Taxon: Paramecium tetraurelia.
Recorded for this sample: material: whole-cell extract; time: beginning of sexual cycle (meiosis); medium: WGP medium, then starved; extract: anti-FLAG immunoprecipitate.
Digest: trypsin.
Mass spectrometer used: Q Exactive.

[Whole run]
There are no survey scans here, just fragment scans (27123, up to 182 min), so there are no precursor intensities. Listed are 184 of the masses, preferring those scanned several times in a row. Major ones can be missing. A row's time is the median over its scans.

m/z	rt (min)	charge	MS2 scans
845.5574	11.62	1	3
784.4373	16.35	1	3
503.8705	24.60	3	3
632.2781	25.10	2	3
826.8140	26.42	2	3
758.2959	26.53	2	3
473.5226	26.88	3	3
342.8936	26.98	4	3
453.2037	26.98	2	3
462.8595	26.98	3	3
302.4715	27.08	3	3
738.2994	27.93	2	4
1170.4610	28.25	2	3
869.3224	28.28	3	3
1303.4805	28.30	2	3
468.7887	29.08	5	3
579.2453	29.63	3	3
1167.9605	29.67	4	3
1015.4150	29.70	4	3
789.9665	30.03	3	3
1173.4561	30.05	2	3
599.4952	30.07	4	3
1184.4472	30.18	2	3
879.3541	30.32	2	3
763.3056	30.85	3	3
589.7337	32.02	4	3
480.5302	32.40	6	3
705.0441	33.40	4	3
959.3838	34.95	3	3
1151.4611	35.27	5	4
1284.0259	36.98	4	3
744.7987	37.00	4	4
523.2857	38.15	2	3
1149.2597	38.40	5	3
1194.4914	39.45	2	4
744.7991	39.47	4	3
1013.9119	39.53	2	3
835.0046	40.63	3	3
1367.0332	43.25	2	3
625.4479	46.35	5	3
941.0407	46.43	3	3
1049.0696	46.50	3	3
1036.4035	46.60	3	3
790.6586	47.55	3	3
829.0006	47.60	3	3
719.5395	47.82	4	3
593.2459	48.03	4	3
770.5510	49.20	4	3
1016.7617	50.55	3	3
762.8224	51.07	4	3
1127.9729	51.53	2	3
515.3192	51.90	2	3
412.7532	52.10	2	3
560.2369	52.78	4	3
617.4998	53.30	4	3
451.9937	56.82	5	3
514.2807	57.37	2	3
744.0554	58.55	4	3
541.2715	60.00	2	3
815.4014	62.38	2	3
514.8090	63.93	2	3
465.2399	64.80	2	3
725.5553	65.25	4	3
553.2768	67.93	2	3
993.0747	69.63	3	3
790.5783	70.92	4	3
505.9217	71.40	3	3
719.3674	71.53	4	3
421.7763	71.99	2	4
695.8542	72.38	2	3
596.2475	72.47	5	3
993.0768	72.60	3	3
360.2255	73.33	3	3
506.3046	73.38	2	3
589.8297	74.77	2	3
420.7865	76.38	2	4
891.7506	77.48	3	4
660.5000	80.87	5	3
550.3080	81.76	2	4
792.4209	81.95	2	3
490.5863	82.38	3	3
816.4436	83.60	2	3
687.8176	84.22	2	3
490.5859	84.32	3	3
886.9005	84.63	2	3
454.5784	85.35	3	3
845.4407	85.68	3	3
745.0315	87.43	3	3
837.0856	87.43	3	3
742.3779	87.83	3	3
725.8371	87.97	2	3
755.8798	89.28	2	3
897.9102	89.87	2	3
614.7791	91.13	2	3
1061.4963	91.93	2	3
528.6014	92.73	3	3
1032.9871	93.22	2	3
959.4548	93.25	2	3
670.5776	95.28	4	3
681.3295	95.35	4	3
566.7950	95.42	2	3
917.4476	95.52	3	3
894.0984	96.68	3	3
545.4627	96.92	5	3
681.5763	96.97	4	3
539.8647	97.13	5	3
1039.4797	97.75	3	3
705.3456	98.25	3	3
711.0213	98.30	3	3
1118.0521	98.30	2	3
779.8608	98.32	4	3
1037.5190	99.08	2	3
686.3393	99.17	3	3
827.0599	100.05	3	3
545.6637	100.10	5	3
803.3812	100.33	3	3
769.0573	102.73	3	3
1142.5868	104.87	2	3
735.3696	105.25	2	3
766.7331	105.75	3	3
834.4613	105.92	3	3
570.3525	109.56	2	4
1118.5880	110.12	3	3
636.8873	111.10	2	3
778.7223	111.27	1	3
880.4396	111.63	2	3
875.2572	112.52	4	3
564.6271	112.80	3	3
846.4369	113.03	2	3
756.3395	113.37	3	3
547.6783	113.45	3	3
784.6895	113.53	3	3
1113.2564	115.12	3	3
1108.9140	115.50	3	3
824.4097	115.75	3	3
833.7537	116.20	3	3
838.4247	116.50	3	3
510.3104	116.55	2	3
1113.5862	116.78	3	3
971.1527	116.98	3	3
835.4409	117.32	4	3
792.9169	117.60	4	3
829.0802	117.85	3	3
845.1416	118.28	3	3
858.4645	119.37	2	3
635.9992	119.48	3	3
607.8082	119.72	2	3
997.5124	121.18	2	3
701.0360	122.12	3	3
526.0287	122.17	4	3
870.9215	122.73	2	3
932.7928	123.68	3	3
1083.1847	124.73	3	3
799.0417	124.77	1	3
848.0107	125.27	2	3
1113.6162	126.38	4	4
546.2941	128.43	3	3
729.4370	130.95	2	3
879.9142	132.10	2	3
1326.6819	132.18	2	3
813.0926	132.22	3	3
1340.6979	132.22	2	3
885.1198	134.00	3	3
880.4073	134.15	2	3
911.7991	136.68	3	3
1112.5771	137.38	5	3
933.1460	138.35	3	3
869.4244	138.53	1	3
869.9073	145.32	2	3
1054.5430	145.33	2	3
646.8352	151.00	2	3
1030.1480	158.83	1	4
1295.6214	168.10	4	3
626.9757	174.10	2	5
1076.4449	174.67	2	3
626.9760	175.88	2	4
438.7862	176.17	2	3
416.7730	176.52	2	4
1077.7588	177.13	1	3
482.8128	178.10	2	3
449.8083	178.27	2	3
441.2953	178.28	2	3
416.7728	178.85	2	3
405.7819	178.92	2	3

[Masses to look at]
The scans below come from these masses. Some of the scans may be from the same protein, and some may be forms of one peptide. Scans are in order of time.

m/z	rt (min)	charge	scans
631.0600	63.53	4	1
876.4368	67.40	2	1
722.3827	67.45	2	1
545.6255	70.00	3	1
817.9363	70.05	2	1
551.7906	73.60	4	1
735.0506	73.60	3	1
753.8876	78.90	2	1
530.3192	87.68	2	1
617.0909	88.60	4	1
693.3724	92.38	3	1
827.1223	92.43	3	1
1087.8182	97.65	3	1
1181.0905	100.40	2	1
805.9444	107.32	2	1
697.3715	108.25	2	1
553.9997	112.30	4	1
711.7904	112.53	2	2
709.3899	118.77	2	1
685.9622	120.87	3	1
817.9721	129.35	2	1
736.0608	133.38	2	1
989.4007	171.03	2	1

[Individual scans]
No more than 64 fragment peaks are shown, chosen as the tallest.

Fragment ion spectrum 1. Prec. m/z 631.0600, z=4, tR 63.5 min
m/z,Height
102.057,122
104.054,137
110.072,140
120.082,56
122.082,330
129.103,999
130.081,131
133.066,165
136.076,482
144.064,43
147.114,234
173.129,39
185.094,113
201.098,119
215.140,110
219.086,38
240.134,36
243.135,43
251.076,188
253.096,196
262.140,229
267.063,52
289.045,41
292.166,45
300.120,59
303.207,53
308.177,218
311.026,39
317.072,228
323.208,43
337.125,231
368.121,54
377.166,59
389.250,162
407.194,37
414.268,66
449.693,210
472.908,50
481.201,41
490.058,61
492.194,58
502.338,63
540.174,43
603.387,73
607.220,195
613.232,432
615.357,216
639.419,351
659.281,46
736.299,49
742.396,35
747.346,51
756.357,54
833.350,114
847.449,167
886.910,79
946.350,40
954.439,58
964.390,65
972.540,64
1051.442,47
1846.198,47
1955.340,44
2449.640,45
Identified fragments: [(147.114, "y1"), (389.250, "y4"), (615.357, "y6"), (308.177, "y6(2+)"), (756.357, "y14(2+)"), (603.387, "b5"), (847.449, "b7"), (129.103, "y1-H2O"), (747.346, "y14-H2O(2+)"), (102.057, "immonium E"), (110.072, "immonium H"), (120.082, "immonium F"), (136.076, "immonium Y")]
Shortlist: {"KTLFLEDYDETHVNSNPEGGKK": "highly likely, 90%"}
From: Uncharacterized protein (GSPATT00037647001, A0CEJ2)

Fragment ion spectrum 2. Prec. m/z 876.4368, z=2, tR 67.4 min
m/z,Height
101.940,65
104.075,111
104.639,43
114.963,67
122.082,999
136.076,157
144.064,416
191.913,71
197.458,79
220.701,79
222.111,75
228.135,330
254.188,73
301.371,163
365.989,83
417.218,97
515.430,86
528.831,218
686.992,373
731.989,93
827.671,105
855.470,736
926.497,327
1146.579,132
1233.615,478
Identified fragments: [(417.218, "y3"), (855.470, "y7"), (926.497, "y8"), (1146.579, "y10"), (1233.615, "y11"), (228.135, "b2"), (136.076, "immonium Y")]
Shortlist: {"LNYQSGYAPVEIQNR": "highly likely, 90%"}
From: Alpha-ketoglutarate-dependent dioxygenase AlkB-like domain-containing protein (GSPATT00005366001, A0BPZ8)

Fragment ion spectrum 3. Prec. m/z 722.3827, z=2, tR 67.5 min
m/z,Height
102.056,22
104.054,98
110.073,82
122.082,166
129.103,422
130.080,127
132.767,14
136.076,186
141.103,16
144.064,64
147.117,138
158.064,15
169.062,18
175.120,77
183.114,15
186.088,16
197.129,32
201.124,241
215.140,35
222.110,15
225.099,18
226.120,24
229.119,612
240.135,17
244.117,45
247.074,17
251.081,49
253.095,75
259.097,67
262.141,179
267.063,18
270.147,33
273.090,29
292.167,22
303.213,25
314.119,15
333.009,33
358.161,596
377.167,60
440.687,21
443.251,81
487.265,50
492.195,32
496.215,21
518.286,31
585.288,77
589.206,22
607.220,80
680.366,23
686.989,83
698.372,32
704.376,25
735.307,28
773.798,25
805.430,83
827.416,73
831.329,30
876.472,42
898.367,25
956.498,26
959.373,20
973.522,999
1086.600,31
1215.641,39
Identified fragments: [(518.286, "y4"), (704.376, "y6"), (805.430, "y7"), (876.472, "y8"), (973.522, "y9"), (487.265, "y9(2+)"), (1086.600, "y10"), (1215.641, "y11"), (229.119, "b2"), (358.161, "b3"), (827.416, "b8"), (129.103, "y1-H2O"), (956.498, "y9-NH3"), (201.124, "a2"), (270.147, "int. PAT"), (585.288, "int. PATSVE"), (102.056, "immonium E")]
Shortlist: {"VEEIPATSVELEK": "almost certain, 99%"}
From: Ribosomal protein S16 (GSPATT00004608001, A0BD97)

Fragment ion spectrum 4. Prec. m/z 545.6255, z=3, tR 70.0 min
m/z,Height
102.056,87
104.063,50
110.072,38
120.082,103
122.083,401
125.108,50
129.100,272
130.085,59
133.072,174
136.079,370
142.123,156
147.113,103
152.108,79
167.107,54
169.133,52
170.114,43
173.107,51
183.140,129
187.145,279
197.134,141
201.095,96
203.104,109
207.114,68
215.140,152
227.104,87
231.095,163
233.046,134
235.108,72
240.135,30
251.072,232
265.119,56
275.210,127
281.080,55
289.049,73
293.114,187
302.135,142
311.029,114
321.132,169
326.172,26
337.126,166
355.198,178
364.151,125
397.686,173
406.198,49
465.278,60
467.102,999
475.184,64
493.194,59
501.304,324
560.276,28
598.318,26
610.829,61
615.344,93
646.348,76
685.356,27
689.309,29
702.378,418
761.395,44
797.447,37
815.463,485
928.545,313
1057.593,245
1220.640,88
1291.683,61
Identified fragments: [(147.113, "y1"), (275.210, "y2"), (501.304, "y4"), (615.344, "y5"), (702.378, "y6"), (815.463, "y7"), (928.545, "y8"), (1057.593, "y9"), (1220.640, "y10"), (610.829, "y10(2+)"), (1291.683, "y11"), (646.348, "y11(2+)"), (761.395, "y13(2+)"), (215.140, "b2"), (130.085, "y1-NH3"), (598.318, "y5-NH3"), (685.356, "y6-NH3"), (797.447, "y7-H2O"), (326.172, "b3-H2O"), (560.276, "b5-H2O"), (689.309, "b6-H2O"), (187.145, "a2"), (302.135, "int. TEA"), (355.198, "int. PEK"), (364.151, "int. EAY"), (406.198, "int. YEI"), (493.194, "int. EAYE"), (102.056, "immonium E"), (136.079, "immonium Y")]
Shortlist: {"LTEAYEILSNPEKK": "almost certain, 99%"}
From: Uncharacterized protein (GSPATT00037647001, A0CEJ2)

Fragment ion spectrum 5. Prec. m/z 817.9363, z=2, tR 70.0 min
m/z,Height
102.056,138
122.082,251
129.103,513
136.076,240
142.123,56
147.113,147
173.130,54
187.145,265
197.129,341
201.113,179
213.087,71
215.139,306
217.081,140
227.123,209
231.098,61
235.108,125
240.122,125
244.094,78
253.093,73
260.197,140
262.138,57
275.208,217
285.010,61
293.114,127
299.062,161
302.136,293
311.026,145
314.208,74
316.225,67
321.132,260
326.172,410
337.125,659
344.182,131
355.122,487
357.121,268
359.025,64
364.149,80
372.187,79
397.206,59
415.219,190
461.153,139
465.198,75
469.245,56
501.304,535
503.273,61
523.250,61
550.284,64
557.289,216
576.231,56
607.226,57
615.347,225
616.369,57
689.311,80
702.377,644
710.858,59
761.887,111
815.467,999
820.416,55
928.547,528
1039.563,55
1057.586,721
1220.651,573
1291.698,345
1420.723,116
The same neutral mass as scan 4, at another charge and at about the same time. Shared peaks include that scan's y4, y5, y6, y7, y8, y9, y10 and y11.
Identified fragments: [(147.113, "y1"), (275.208, "y2"), (501.304, "y4"), (615.347, "y5"), (702.377, "y6"), (815.467, "y7"), (928.547, "y8"), (1057.586, "y9"), (1220.651, "y10"), (1291.698, "y11"), (1420.723, "y12"), (215.139, "b2"), (344.182, "b3"), (415.219, "b4"), (820.416, "b7"), (129.103, "y1-H2O"), (197.129, "b2-H2O"), (326.172, "b3-H2O"), (397.206, "b4-H2O"), (689.311, "b6-H2O"), (187.145, "a2"), (213.087, "int. TE-H2O"), (231.098, "int. TE"), (235.108, "int. AY"), (293.114, "int. YE"), (302.136, "int. TEA"), (314.208, "int. ILS"), (364.149, "int. EAY"), (465.198, "int. TEAY"), (102.056, "immonium E"), (136.076, "immonium Y")]
Shortlist: {"LTEAYEILSNPEKK": "almost certain, 99%"}
From: Uncharacterized protein (GSPATT00037647001, A0CEJ2)

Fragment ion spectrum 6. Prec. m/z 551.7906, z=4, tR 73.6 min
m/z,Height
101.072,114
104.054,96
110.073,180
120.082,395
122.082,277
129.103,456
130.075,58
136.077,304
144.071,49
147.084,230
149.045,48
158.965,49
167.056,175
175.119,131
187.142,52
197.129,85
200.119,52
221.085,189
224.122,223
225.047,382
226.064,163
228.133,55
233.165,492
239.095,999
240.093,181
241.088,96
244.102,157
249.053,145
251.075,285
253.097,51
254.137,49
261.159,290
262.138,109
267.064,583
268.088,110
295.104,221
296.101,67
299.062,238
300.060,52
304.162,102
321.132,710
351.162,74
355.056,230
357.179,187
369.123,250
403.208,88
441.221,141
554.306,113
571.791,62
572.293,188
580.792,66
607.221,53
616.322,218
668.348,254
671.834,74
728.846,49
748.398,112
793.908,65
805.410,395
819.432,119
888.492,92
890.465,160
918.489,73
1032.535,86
Identified fragments: [(175.119, "y1"), (304.162, "y2"), (441.221, "y3"), (554.306, "y4"), (668.348, "y5"), (805.410, "y6"), (403.208, "y6(2+)"), (918.489, "y7"), (1032.535, "y8"), (616.322, "y10(2+)"), (793.908, "y13(2+)"), (572.293, "y14(3+)"), (261.159, "b2"), (144.071, "y2-NH3(2+)"), (571.791, "y9-H2O(2+)"), (671.834, "y11-NH3(2+)"), (233.165, "a2"), (357.179, "int. IDQ"), (101.072, "immonium Q"), (110.073, "immonium H"), (120.082, "immonium F")]
Shortlist: {"IFIDQLNQAQNIHNIHER picked at isotope +1": "almost certain, 99%"}
From: Uncharacterized protein (GSPATT00012114001, A0D0J5)

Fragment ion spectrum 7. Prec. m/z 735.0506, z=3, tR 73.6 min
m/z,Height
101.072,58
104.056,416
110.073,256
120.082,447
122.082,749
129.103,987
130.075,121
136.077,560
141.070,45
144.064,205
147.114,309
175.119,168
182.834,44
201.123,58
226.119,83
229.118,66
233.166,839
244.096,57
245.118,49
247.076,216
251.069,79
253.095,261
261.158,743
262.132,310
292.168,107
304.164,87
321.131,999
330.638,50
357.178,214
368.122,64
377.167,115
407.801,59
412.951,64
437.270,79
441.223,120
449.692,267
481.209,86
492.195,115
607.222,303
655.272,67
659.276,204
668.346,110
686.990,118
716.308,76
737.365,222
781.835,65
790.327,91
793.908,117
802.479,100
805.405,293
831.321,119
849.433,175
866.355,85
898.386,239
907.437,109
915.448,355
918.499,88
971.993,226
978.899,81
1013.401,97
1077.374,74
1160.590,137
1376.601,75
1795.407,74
Identified fragments: [(175.119, "y1"), (304.164, "y2"), (441.223, "y3"), (668.346, "y5"), (805.405, "y6"), (918.499, "y7"), (1160.590, "y9"), (737.365, "y12(2+)"), (793.908, "y13(2+)"), (915.448, "y15(2+)"), (971.993, "y16(2+)"), (261.158, "b2"), (849.433, "y14-NH3(2+)"), (233.166, "a2"), (357.178, "int. IDQ"), (110.073, "immonium H"), (120.082, "immonium F")]
Shortlist: {"IFIDQLNQAQNIHNIHER": "almost certain, 99%"}
From: Uncharacterized protein (GSPATT00012114001, A0D0J5)

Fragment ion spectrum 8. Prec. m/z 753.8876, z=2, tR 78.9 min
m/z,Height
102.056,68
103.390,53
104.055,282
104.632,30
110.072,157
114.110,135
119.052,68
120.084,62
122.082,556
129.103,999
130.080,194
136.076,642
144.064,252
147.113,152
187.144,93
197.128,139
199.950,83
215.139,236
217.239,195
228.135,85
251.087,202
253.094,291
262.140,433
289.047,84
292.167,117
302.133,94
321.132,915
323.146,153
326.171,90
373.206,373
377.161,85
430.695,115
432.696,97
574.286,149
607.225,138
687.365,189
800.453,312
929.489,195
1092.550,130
Relative to scan 4, this peptide measures about 128.09 Da lighter. Shared peaks include that scan's b2 and y1. Shifted by that mass: scan 4's y4 to 373.206 (y3 here), y6 to 574.286 (y5 here), y7 to 687.365 (y6 here), y8 to 800.453 (y7 here), y9 to 929.489 (y8 here).
Identified fragments: [(147.113, "y1"), (373.206, "y3"), (574.286, "y5"), (687.365, "y6"), (800.453, "y7"), (929.489, "y8"), (1092.550, "y9"), (215.139, "b2"), (129.103, "y1-H2O"), (197.128, "b2-H2O"), (326.171, "b3-H2O"), (187.144, "a2"), (302.133, "int. TEA"), (102.056, "immonium E"), (136.076, "immonium Y")]
Shortlist: {"LTEAYEILSNPEK": "almost certain, 99%"}
From: Uncharacterized protein (GSPATT00037647001, A0CEJ2)

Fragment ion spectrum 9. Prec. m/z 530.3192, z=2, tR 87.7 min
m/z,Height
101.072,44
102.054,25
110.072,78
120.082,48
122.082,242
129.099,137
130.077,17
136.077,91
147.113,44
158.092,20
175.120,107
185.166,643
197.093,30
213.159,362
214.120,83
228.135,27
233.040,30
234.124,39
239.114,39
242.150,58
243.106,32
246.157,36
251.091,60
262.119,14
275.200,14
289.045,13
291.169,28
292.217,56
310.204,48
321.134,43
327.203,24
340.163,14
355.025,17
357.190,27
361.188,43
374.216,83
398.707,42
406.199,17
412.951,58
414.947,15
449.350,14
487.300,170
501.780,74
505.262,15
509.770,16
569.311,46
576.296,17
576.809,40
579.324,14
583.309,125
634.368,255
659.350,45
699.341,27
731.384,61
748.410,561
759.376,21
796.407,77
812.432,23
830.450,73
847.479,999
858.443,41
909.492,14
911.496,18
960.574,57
Identified fragments: [(175.120, "y1"), (246.157, "y2"), (374.216, "y3"), (487.300, "y4"), (634.368, "y5"), (748.410, "y6"), (847.479, "y7"), (960.574, "y8"), (213.159, "b2"), (158.092, "y1-NH3"), (357.190, "y3-NH3"), (731.384, "y6-NH3"), (830.450, "y7-NH3"), (185.166, "a2"), (214.120, "int. VN"), (234.124, "int. NF-CO"), (242.150, "int. LQ"), (262.119, "int. NF"), (327.203, "int. IVN"), (361.188, "int. VNF"), (101.072, "immonium Q"), (120.082, "immonium F")]
Shortlist: {"VIVNFLQAR": "almost certain, 99%"}
From: Large ribosomal subunit protein uL29m (GSPATT00011534001, A0CYR6)

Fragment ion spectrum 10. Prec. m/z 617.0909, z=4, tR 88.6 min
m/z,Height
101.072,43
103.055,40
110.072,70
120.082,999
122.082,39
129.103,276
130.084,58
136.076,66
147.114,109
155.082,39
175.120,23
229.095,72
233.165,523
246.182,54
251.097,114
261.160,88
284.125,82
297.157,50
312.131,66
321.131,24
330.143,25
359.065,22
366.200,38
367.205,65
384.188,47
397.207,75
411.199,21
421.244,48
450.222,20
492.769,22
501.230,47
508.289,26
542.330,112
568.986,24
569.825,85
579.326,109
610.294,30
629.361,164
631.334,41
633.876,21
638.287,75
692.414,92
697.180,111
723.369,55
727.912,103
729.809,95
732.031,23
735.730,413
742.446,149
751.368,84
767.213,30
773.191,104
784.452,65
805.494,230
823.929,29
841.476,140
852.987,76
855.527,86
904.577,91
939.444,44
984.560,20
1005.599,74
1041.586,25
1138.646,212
Identified fragments: [(147.114, "y1"), (246.182, "y2"), (542.330, "y5"), (629.361, "y6"), (742.446, "y7"), (855.527, "y8"), (984.560, "y9"), (1041.586, "y10"), (1138.646, "y11"), (569.825, "y11(2+)"), (633.876, "y12(2+)"), (727.912, "y14(2+)"), (784.452, "y15(2+)"), (852.987, "y16(2+)"), (568.986, "y16(3+)"), (735.730, "y21(3+)"), (261.160, "b2"), (129.103, "y1-H2O"), (130.084, "y1-NH3"), (233.165, "a2"), (155.082, "int. PG"), (284.125, "int. PGE"), (297.157, "int. PAQ"), (384.188, "int. SPAQ"), (397.207, "int. PGEI"), (101.072, "immonium Q"), (110.072, "immonium H"), (120.082, "immonium F")]
Shortlist: {"FLDGTNLHISTKPGEIISPAQVK": "almost certain, 99%"}
From: Uncharacterized protein (GSPATT00037647001, A0CEJ2)
Probably mixed in: NNTVILAGYLR/2 at m/z 617.35, with y1 175.120, b2 229.095, b3 330.143, y4 508.289, y5 579.326, y7 805.494

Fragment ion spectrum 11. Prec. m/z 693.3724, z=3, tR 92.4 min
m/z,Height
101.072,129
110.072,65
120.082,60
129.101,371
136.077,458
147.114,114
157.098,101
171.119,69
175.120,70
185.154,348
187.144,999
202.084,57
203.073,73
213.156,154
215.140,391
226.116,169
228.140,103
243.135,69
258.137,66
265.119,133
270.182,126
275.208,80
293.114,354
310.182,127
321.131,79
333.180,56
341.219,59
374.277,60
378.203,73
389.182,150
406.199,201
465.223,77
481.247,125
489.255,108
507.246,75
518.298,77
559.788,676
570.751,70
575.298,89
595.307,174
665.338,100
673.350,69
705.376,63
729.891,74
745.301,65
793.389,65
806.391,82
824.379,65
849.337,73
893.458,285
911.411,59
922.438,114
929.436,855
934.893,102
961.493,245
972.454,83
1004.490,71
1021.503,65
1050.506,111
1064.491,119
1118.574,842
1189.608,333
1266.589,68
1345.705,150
Identified fragments: [(147.114, "y1"), (275.208, "y2"), (374.277, "y3"), (705.376, "y6"), (893.458, "y8"), (1118.574, "y10"), (559.788, "y10(2+)"), (1189.608, "y11"), (595.307, "y11(2+)"), (1345.705, "y13"), (673.350, "y13(2+)"), (729.891, "y14(2+)"), (215.140, "b2"), (378.203, "b3"), (507.246, "b4"), (1004.490, "y9-NH3"), (187.144, "a2"), (157.098, "int. GV"), (243.135, "int. EL"), (265.119, "int. YE-CO"), (270.182, "int. LGV"), (293.114, "int. YE"), (341.219, "int. LGVA"), (406.199, "int. LYE"), (101.072, "immonium Q"), (136.077, "immonium Y")]
Shortlist: {"TLYELLGVAPQSTTDDVKK": "almost certain, 99%"}
From: Uncharacterized protein (GSPATT00037647001, A0CEJ2)

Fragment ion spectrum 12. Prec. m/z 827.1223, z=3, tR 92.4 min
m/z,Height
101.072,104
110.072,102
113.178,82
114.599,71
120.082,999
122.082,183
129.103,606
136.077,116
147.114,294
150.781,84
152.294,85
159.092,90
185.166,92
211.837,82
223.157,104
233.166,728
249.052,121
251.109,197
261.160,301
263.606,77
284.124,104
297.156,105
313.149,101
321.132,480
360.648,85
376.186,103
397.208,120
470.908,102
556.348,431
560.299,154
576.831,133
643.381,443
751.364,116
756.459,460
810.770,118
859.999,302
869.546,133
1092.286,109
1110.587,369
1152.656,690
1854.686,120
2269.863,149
Identified fragments: [(147.114, "y1"), (556.348, "y5"), (643.381, "y6"), (756.459, "y7"), (869.546, "y8"), (1152.656, "y11"), (576.831, "y11(2+)"), (859.999, "y16(2+)"), (261.160, "b2"), (376.186, "b3"), (1110.587, "b21(2+)"), (129.103, "y1-H2O"), (233.166, "a2"), (284.124, "int. PGE"), (297.156, "int. PAQ"), (397.208, "int. PGEI"), (101.072, "immonium Q"), (110.072, "immonium H"), (120.082, "immonium F")]
Shortlist: {"FLDGTNLHISTKPGEIISPAQIK": "highly likely, 90%"}
From: a variant or close relative of Uncharacterized protein (GSPATT00037647001, A0CEJ2)

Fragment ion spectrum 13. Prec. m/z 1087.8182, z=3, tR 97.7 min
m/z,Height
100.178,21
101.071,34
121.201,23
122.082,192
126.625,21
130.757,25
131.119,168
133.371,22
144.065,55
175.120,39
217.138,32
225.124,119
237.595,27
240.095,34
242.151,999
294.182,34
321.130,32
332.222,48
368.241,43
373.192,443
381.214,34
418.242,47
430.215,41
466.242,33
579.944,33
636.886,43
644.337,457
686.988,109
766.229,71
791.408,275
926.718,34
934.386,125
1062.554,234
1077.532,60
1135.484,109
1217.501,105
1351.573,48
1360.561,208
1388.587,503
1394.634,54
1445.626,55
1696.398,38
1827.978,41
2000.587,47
Identified fragments: [(175.120, "y1"), (418.242, "y3"), (644.337, "y5"), (791.408, "y6"), (1062.554, "y9"), (934.386, "y18(2+)"), (1217.501, "y23(2+)"), (1388.587, "y27(2+)"), (242.151, "b2"), (373.192, "b3"), (1394.634, "b13"), (1351.573, "y26-NH3(2+)"), (225.124, "b2-NH3"), (430.215, "int. QMIG"), (101.071, "immonium Q")]
Shortlist: {"LQMIGPGMYSQSTGPCTDCGGDGTIFPEKDR": "highly likely, 90%"}
From: a variant or close relative of Uncharacterized protein (GSPATT00037647001, A0CEJ2)

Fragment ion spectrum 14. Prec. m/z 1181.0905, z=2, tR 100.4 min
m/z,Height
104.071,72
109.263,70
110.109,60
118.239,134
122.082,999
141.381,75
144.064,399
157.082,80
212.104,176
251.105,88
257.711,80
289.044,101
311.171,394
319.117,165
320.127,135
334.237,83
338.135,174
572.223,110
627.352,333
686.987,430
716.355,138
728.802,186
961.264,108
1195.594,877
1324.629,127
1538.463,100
Identified fragments: [(627.352, "y5"), (1195.594, "y10"), (1324.629, "y11"), (251.105, "b2"), (338.135, "b3"), (320.127, "b3-H2O"), (311.171, "int. PNV"), (716.355, "int. PNVYLE")]
Shortlist: {"SYSIPNVYLEPDQVEPQLNR": "highly likely, 90%"}
From: Ribosomal protein S16 (GSPATT00004608001, A0BD97)

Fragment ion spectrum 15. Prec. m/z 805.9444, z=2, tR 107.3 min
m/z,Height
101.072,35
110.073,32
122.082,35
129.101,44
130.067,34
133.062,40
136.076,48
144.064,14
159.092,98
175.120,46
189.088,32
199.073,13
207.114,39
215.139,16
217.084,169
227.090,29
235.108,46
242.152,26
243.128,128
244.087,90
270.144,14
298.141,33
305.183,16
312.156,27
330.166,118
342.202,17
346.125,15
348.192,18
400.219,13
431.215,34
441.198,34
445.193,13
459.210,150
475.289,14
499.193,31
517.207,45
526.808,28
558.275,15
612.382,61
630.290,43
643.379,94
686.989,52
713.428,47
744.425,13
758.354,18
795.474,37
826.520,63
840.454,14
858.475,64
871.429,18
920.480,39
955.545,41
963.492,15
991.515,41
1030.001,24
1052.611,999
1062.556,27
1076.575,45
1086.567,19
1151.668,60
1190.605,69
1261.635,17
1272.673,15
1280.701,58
Identified fragments: [(175.120, "y1"), (612.382, "y5"), (713.428, "y6"), (826.520, "y7"), (955.545, "y8"), (1052.611, "y9"), (526.808, "y9(2+)"), (1151.668, "y10"), (1280.701, "y11"), (217.084, "b2"), (330.166, "b3"), (459.210, "b4"), (558.275, "b5"), (199.073, "b2-H2O"), (312.156, "b3-H2O"), (441.198, "b4-H2O"), (189.088, "a2"), (431.215, "a4"), (215.139, "int. IT"), (342.202, "int. IEV")]
Shortlist: {"SEIEVPEITPNLLR picked at isotope +1": "almost certain, 99%"}
From: Large ribosomal subunit protein uL29m (GSPATT00011534001, A0CYR6)

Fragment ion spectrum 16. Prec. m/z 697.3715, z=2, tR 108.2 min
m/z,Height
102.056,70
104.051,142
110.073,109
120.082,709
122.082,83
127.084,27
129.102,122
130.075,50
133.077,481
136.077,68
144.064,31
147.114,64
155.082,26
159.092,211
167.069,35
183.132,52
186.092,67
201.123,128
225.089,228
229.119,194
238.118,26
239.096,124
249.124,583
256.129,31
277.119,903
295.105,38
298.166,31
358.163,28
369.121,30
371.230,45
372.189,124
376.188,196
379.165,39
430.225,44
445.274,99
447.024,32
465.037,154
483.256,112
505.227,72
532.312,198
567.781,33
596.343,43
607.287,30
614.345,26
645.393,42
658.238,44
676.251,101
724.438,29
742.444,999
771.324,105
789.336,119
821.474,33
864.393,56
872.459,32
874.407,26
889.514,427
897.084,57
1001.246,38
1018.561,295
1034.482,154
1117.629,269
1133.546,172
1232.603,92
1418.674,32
Identified fragments: [(147.114, "y1"), (445.274, "y4"), (532.312, "y5"), (645.393, "y6"), (742.444, "y7"), (889.514, "y8"), (1018.561, "y9"), (1117.629, "y10"), (277.119, "b2"), (376.188, "b3"), (505.227, "b4"), (129.102, "y1-H2O"), (371.230, "y3-NH3"), (724.438, "y7-H2O"), (249.124, "a2"), (201.123, "int. LS"), (229.119, "int. EV"), (358.163, "int. EVE"), (483.256, "int. PLSGQ"), (596.343, "int. PLSGQL"), (102.056, "immonium E"), (120.082, "immonium F")]
Shortlist: {"FEVEFPLSGQLK": "almost certain, 99%"}
From: a variant or close relative of Uncharacterized protein (GSPATT00037647001, A0CEJ2)

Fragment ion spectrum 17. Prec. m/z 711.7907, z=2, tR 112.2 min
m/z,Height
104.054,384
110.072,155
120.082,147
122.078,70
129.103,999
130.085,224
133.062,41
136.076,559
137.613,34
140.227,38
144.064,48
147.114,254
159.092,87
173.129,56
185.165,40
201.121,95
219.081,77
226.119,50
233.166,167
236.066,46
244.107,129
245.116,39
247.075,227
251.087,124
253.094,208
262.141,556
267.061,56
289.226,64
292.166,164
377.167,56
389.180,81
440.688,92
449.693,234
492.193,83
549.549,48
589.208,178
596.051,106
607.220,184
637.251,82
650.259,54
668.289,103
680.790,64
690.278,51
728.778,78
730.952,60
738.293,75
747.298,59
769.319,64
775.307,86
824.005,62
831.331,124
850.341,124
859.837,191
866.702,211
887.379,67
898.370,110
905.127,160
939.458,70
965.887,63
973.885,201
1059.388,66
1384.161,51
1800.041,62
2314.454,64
Identified fragments: -
Shortlist: unidentified

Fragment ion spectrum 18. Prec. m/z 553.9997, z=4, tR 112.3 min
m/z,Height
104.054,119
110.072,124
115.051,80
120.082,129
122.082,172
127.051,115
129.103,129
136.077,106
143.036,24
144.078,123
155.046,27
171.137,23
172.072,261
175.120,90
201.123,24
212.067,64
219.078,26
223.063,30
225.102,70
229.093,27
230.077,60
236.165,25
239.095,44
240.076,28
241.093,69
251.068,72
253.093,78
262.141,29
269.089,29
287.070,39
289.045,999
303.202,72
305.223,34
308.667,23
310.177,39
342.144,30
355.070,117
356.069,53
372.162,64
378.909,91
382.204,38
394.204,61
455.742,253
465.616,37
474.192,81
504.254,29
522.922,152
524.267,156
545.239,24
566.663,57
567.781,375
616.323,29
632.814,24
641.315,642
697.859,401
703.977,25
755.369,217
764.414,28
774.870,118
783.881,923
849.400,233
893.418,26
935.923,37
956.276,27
Identified fragments: [(175.120, "y1"), (616.323, "y7"), (308.667, "y7(2+)"), (382.204, "y8(2+)"), (455.742, "y9(2+)"), (524.267, "y10(2+)"), (567.781, "y11(2+)"), (641.315, "y12(2+)"), (697.859, "y13(2+)"), (755.369, "y14(2+)"), (783.881, "y15(2+)"), (522.922, "y15(3+)"), (849.400, "y16(2+)"), (172.072, "b2"), (229.093, "b3"), (774.870, "y15-H2O(2+)"), (155.046, "b2-NH3"), (212.067, "b3-NH3"), (269.089, "b4-NH3"), (144.078, "a2"), (115.051, "int. GG"), (230.077, "int. GGD"), (104.054, "immonium M"), (110.072, "immonium H"), (120.082, "immonium F")]
Shortlist: {"NGGGGGDMGDIFSHFFGGGGGRR picked at isotope +1": "almost certain, 99%"}
From: Uncharacterized protein (GSPATT00037647001, A0CEJ2)

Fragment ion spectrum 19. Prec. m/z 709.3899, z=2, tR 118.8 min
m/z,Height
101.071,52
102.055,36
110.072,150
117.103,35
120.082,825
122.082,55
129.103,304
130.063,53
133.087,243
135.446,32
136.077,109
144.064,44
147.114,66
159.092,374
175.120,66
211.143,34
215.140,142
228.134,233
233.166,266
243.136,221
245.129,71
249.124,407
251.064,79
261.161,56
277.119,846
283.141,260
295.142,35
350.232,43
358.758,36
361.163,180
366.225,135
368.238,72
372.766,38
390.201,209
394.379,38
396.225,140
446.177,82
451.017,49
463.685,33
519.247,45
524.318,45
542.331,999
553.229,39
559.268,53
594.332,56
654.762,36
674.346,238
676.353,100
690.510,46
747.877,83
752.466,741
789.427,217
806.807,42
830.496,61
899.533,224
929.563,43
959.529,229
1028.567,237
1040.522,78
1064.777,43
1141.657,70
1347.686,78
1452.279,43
Identified fragments: [(147.114, "y1"), (542.331, "y5"), (752.466, "y7"), (899.533, "y8"), (1028.567, "y9"), (1141.657, "y10"), (277.119, "b2"), (390.201, "b3"), (519.247, "b4"), (129.103, "y1-H2O"), (249.124, "a2"), (211.143, "int. PL"), (215.140, "int. EI-CO"), (243.136, "int. EI"), (245.129, "int. FP"), (283.141, "int. PGQ"), (396.225, "int. LPGQ"), (101.071, "immonium Q"), (102.055, "immonium E"), (120.082, "immonium F")]
Shortlist: {"FEIEFPLPGQIK": "almost certain, 99%"}
From: Uncharacterized protein (GSPATT00037647001, A0CEJ2)

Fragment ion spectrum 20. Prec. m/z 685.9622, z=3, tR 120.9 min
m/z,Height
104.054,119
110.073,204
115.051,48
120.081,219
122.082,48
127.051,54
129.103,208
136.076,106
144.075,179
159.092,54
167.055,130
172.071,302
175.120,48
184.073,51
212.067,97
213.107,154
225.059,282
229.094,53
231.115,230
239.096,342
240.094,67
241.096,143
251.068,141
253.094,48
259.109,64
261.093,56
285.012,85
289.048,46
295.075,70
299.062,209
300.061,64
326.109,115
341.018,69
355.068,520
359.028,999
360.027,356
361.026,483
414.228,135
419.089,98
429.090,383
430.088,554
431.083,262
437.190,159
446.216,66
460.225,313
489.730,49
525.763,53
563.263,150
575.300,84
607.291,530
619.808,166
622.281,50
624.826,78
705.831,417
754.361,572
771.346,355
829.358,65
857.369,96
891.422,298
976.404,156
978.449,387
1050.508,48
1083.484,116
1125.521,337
Identified fragments: [(175.120, "y1"), (460.225, "y6"), (607.291, "y7"), (754.361, "y8"), (891.422, "y9"), (446.216, "y9(2+)"), (978.449, "y10"), (489.730, "y10(2+)"), (1125.521, "y11"), (563.263, "y11(2+)"), (619.808, "y12(2+)"), (705.831, "y14(2+)"), (771.346, "y15(2+)"), (857.369, "y17(2+)"), (172.071, "b2"), (229.094, "b3"), (212.067, "b3-NH3"), (326.109, "b5-NH3"), (144.075, "a2"), (115.051, "int. GG"), (104.054, "immonium M"), (110.073, "immonium H"), (120.081, "immonium F")]
Shortlist: {"NGGGGGDMGDIFSHFFGGGGGR": "almost certain, 99%"}
From: Uncharacterized protein (GSPATT00037647001, A0CEJ2)

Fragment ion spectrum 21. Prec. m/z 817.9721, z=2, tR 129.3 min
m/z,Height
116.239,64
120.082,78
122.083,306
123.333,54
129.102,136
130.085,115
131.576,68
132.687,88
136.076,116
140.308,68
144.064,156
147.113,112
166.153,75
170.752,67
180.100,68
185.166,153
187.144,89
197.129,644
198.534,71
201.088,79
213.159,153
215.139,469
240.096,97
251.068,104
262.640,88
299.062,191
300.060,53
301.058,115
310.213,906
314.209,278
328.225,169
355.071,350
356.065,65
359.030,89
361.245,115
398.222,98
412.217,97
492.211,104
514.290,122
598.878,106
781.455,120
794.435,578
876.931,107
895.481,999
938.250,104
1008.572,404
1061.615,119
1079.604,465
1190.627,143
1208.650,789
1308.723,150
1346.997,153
Identified fragments: [(147.113, "y1"), (361.245, "y3"), (794.435, "y7"), (895.481, "y8"), (1008.572, "y9"), (1079.604, "y10"), (1208.650, "y11"), (215.139, "b2"), (328.225, "b3"), (129.102, "y1-H2O"), (130.085, "y1-NH3"), (1061.615, "y10-H2O"), (1190.627, "y11-H2O"), (197.129, "b2-H2O"), (310.213, "b3-H2O"), (187.144, "a2"), (185.166, "int. LV-CO"), (201.088, "int. EA"), (213.159, "int. LV"), (314.209, "int. TLV"), (120.082, "immonium F")]
Shortlist: {"ITLVEALTGTQFTLK": "almost certain, 99%"}
From: Uncharacterized protein (GSPATT00037647001, A0CEJ2)

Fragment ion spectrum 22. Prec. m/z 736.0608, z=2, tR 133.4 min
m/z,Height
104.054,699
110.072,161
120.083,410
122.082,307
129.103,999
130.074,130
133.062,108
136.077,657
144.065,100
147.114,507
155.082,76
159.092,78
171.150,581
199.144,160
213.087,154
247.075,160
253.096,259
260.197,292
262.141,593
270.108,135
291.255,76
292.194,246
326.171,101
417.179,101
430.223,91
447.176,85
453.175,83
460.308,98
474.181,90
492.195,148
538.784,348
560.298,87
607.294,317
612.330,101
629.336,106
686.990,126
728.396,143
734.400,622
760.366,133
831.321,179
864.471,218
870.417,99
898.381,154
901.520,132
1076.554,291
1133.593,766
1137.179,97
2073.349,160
Identified fragments: -
Shortlist: unknown

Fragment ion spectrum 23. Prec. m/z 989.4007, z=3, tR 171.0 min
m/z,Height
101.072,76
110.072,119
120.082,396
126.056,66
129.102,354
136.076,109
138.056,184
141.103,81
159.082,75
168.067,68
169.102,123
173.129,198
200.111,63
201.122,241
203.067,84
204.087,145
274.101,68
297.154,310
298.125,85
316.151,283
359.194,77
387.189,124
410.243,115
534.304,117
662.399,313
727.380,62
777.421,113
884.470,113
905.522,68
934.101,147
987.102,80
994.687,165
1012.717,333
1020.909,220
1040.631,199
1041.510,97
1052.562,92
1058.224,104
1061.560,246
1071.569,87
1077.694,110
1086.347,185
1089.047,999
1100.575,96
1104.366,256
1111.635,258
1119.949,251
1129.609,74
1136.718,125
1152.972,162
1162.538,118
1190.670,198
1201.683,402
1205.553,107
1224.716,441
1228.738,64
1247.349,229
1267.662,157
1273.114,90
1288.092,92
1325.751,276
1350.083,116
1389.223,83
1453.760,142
Identified fragments: -
Shortlist: not identified

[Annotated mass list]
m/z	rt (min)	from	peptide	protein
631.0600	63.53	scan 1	KTLFLEDYDETHVNSNPEGGKK	Uncharacterized protein (A0CEJ2)
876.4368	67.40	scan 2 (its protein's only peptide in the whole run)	LNYQSGYAPVEIQNR	Alpha-ketoglutarate-dependent dioxygenase AlkB-like domain-containing protein (A0BPZ8) (rests on one peptide)
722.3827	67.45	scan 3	VEEIPATSVELEK	Ribosomal protein S16 (A0BD97)
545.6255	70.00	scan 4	LTEAYEILSNPEKK	Uncharacterized protein (A0CEJ2)
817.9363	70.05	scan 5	LTEAYEILSNPEKK	Uncharacterized protein (A0CEJ2)
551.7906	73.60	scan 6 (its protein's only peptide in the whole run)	IFIDQLNQAQNIHNIHER picked at isotope +1	Uncharacterized protein (A0D0J5) (rests on one peptide)
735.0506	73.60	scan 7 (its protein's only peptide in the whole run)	IFIDQLNQAQNIHNIHER	Uncharacterized protein (A0D0J5) (rests on one peptide)
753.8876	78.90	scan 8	LTEAYEILSNPEK	Uncharacterized protein (A0CEJ2)
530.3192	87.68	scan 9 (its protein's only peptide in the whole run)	VIVNFLQAR	Large ribosomal subunit protein uL29m (A0CYR6) (rests on one peptide)
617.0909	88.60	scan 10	FLDGTNLHISTKPGEIISPAQVK	Uncharacterized protein (A0CEJ2)
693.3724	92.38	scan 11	TLYELLGVAPQSTTDDVKK	Uncharacterized protein (A0CEJ2)
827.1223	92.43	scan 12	FLDGTNLHISTKPGEIISPAQIK	a variant or close relative of Uncharacterized protein (A0CEJ2)
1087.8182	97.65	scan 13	LQMIGPGMYSQSTGPCTDCGGDGTIFPEKDR	a variant or close relative of Uncharacterized protein (A0CEJ2)
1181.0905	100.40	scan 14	SYSIPNVYLEPDQVEPQLNR	Ribosomal protein S16 (A0BD97)
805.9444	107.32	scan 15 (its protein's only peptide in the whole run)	SEIEVPEITPNLLR picked at isotope +1	Large ribosomal subunit protein uL29m (A0CYR6) (rests on one peptide)
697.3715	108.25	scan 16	FEVEFPLSGQLK	a variant or close relative of Uncharacterized protein (A0CEJ2)
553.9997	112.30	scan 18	NGGGGGDMGDIFSHFFGGGGGRR picked at isotope +1	Uncharacterized protein (A0CEJ2)
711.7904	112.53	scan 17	unlabelled	-
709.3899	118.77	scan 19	FEIEFPLPGQIK	Uncharacterized protein (A0CEJ2)
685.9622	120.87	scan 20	NGGGGGDMGDIFSHFFGGGGGR	Uncharacterized protein (A0CEJ2)
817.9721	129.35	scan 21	ITLVEALTGTQFTLK	Uncharacterized protein (A0CEJ2)
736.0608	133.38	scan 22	unlabelled	-
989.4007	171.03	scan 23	unlabelled	-

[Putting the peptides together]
- Scans 1, 4, 5, 8, 10, 11, 12, 13, 16, 18, 19, 20 and 21: 12 peptides of Uncharacterized protein (GSPATT00037647001, A0CEJ2) or of its close relatives.
- Scans 3 and 14: 2 peptides of Ribosomal protein S16 (GSPATT00004608001, A0BD97). These scans cover residues 147-159 and 363-382 of its 423 residues.
- Scans 9 and 15: 2 peptides of Large ribosomal subunit protein uL29m (GSPATT00011534001, A0CYR6). These scans cover residues 154-167 and 268-276 of its 312 residues.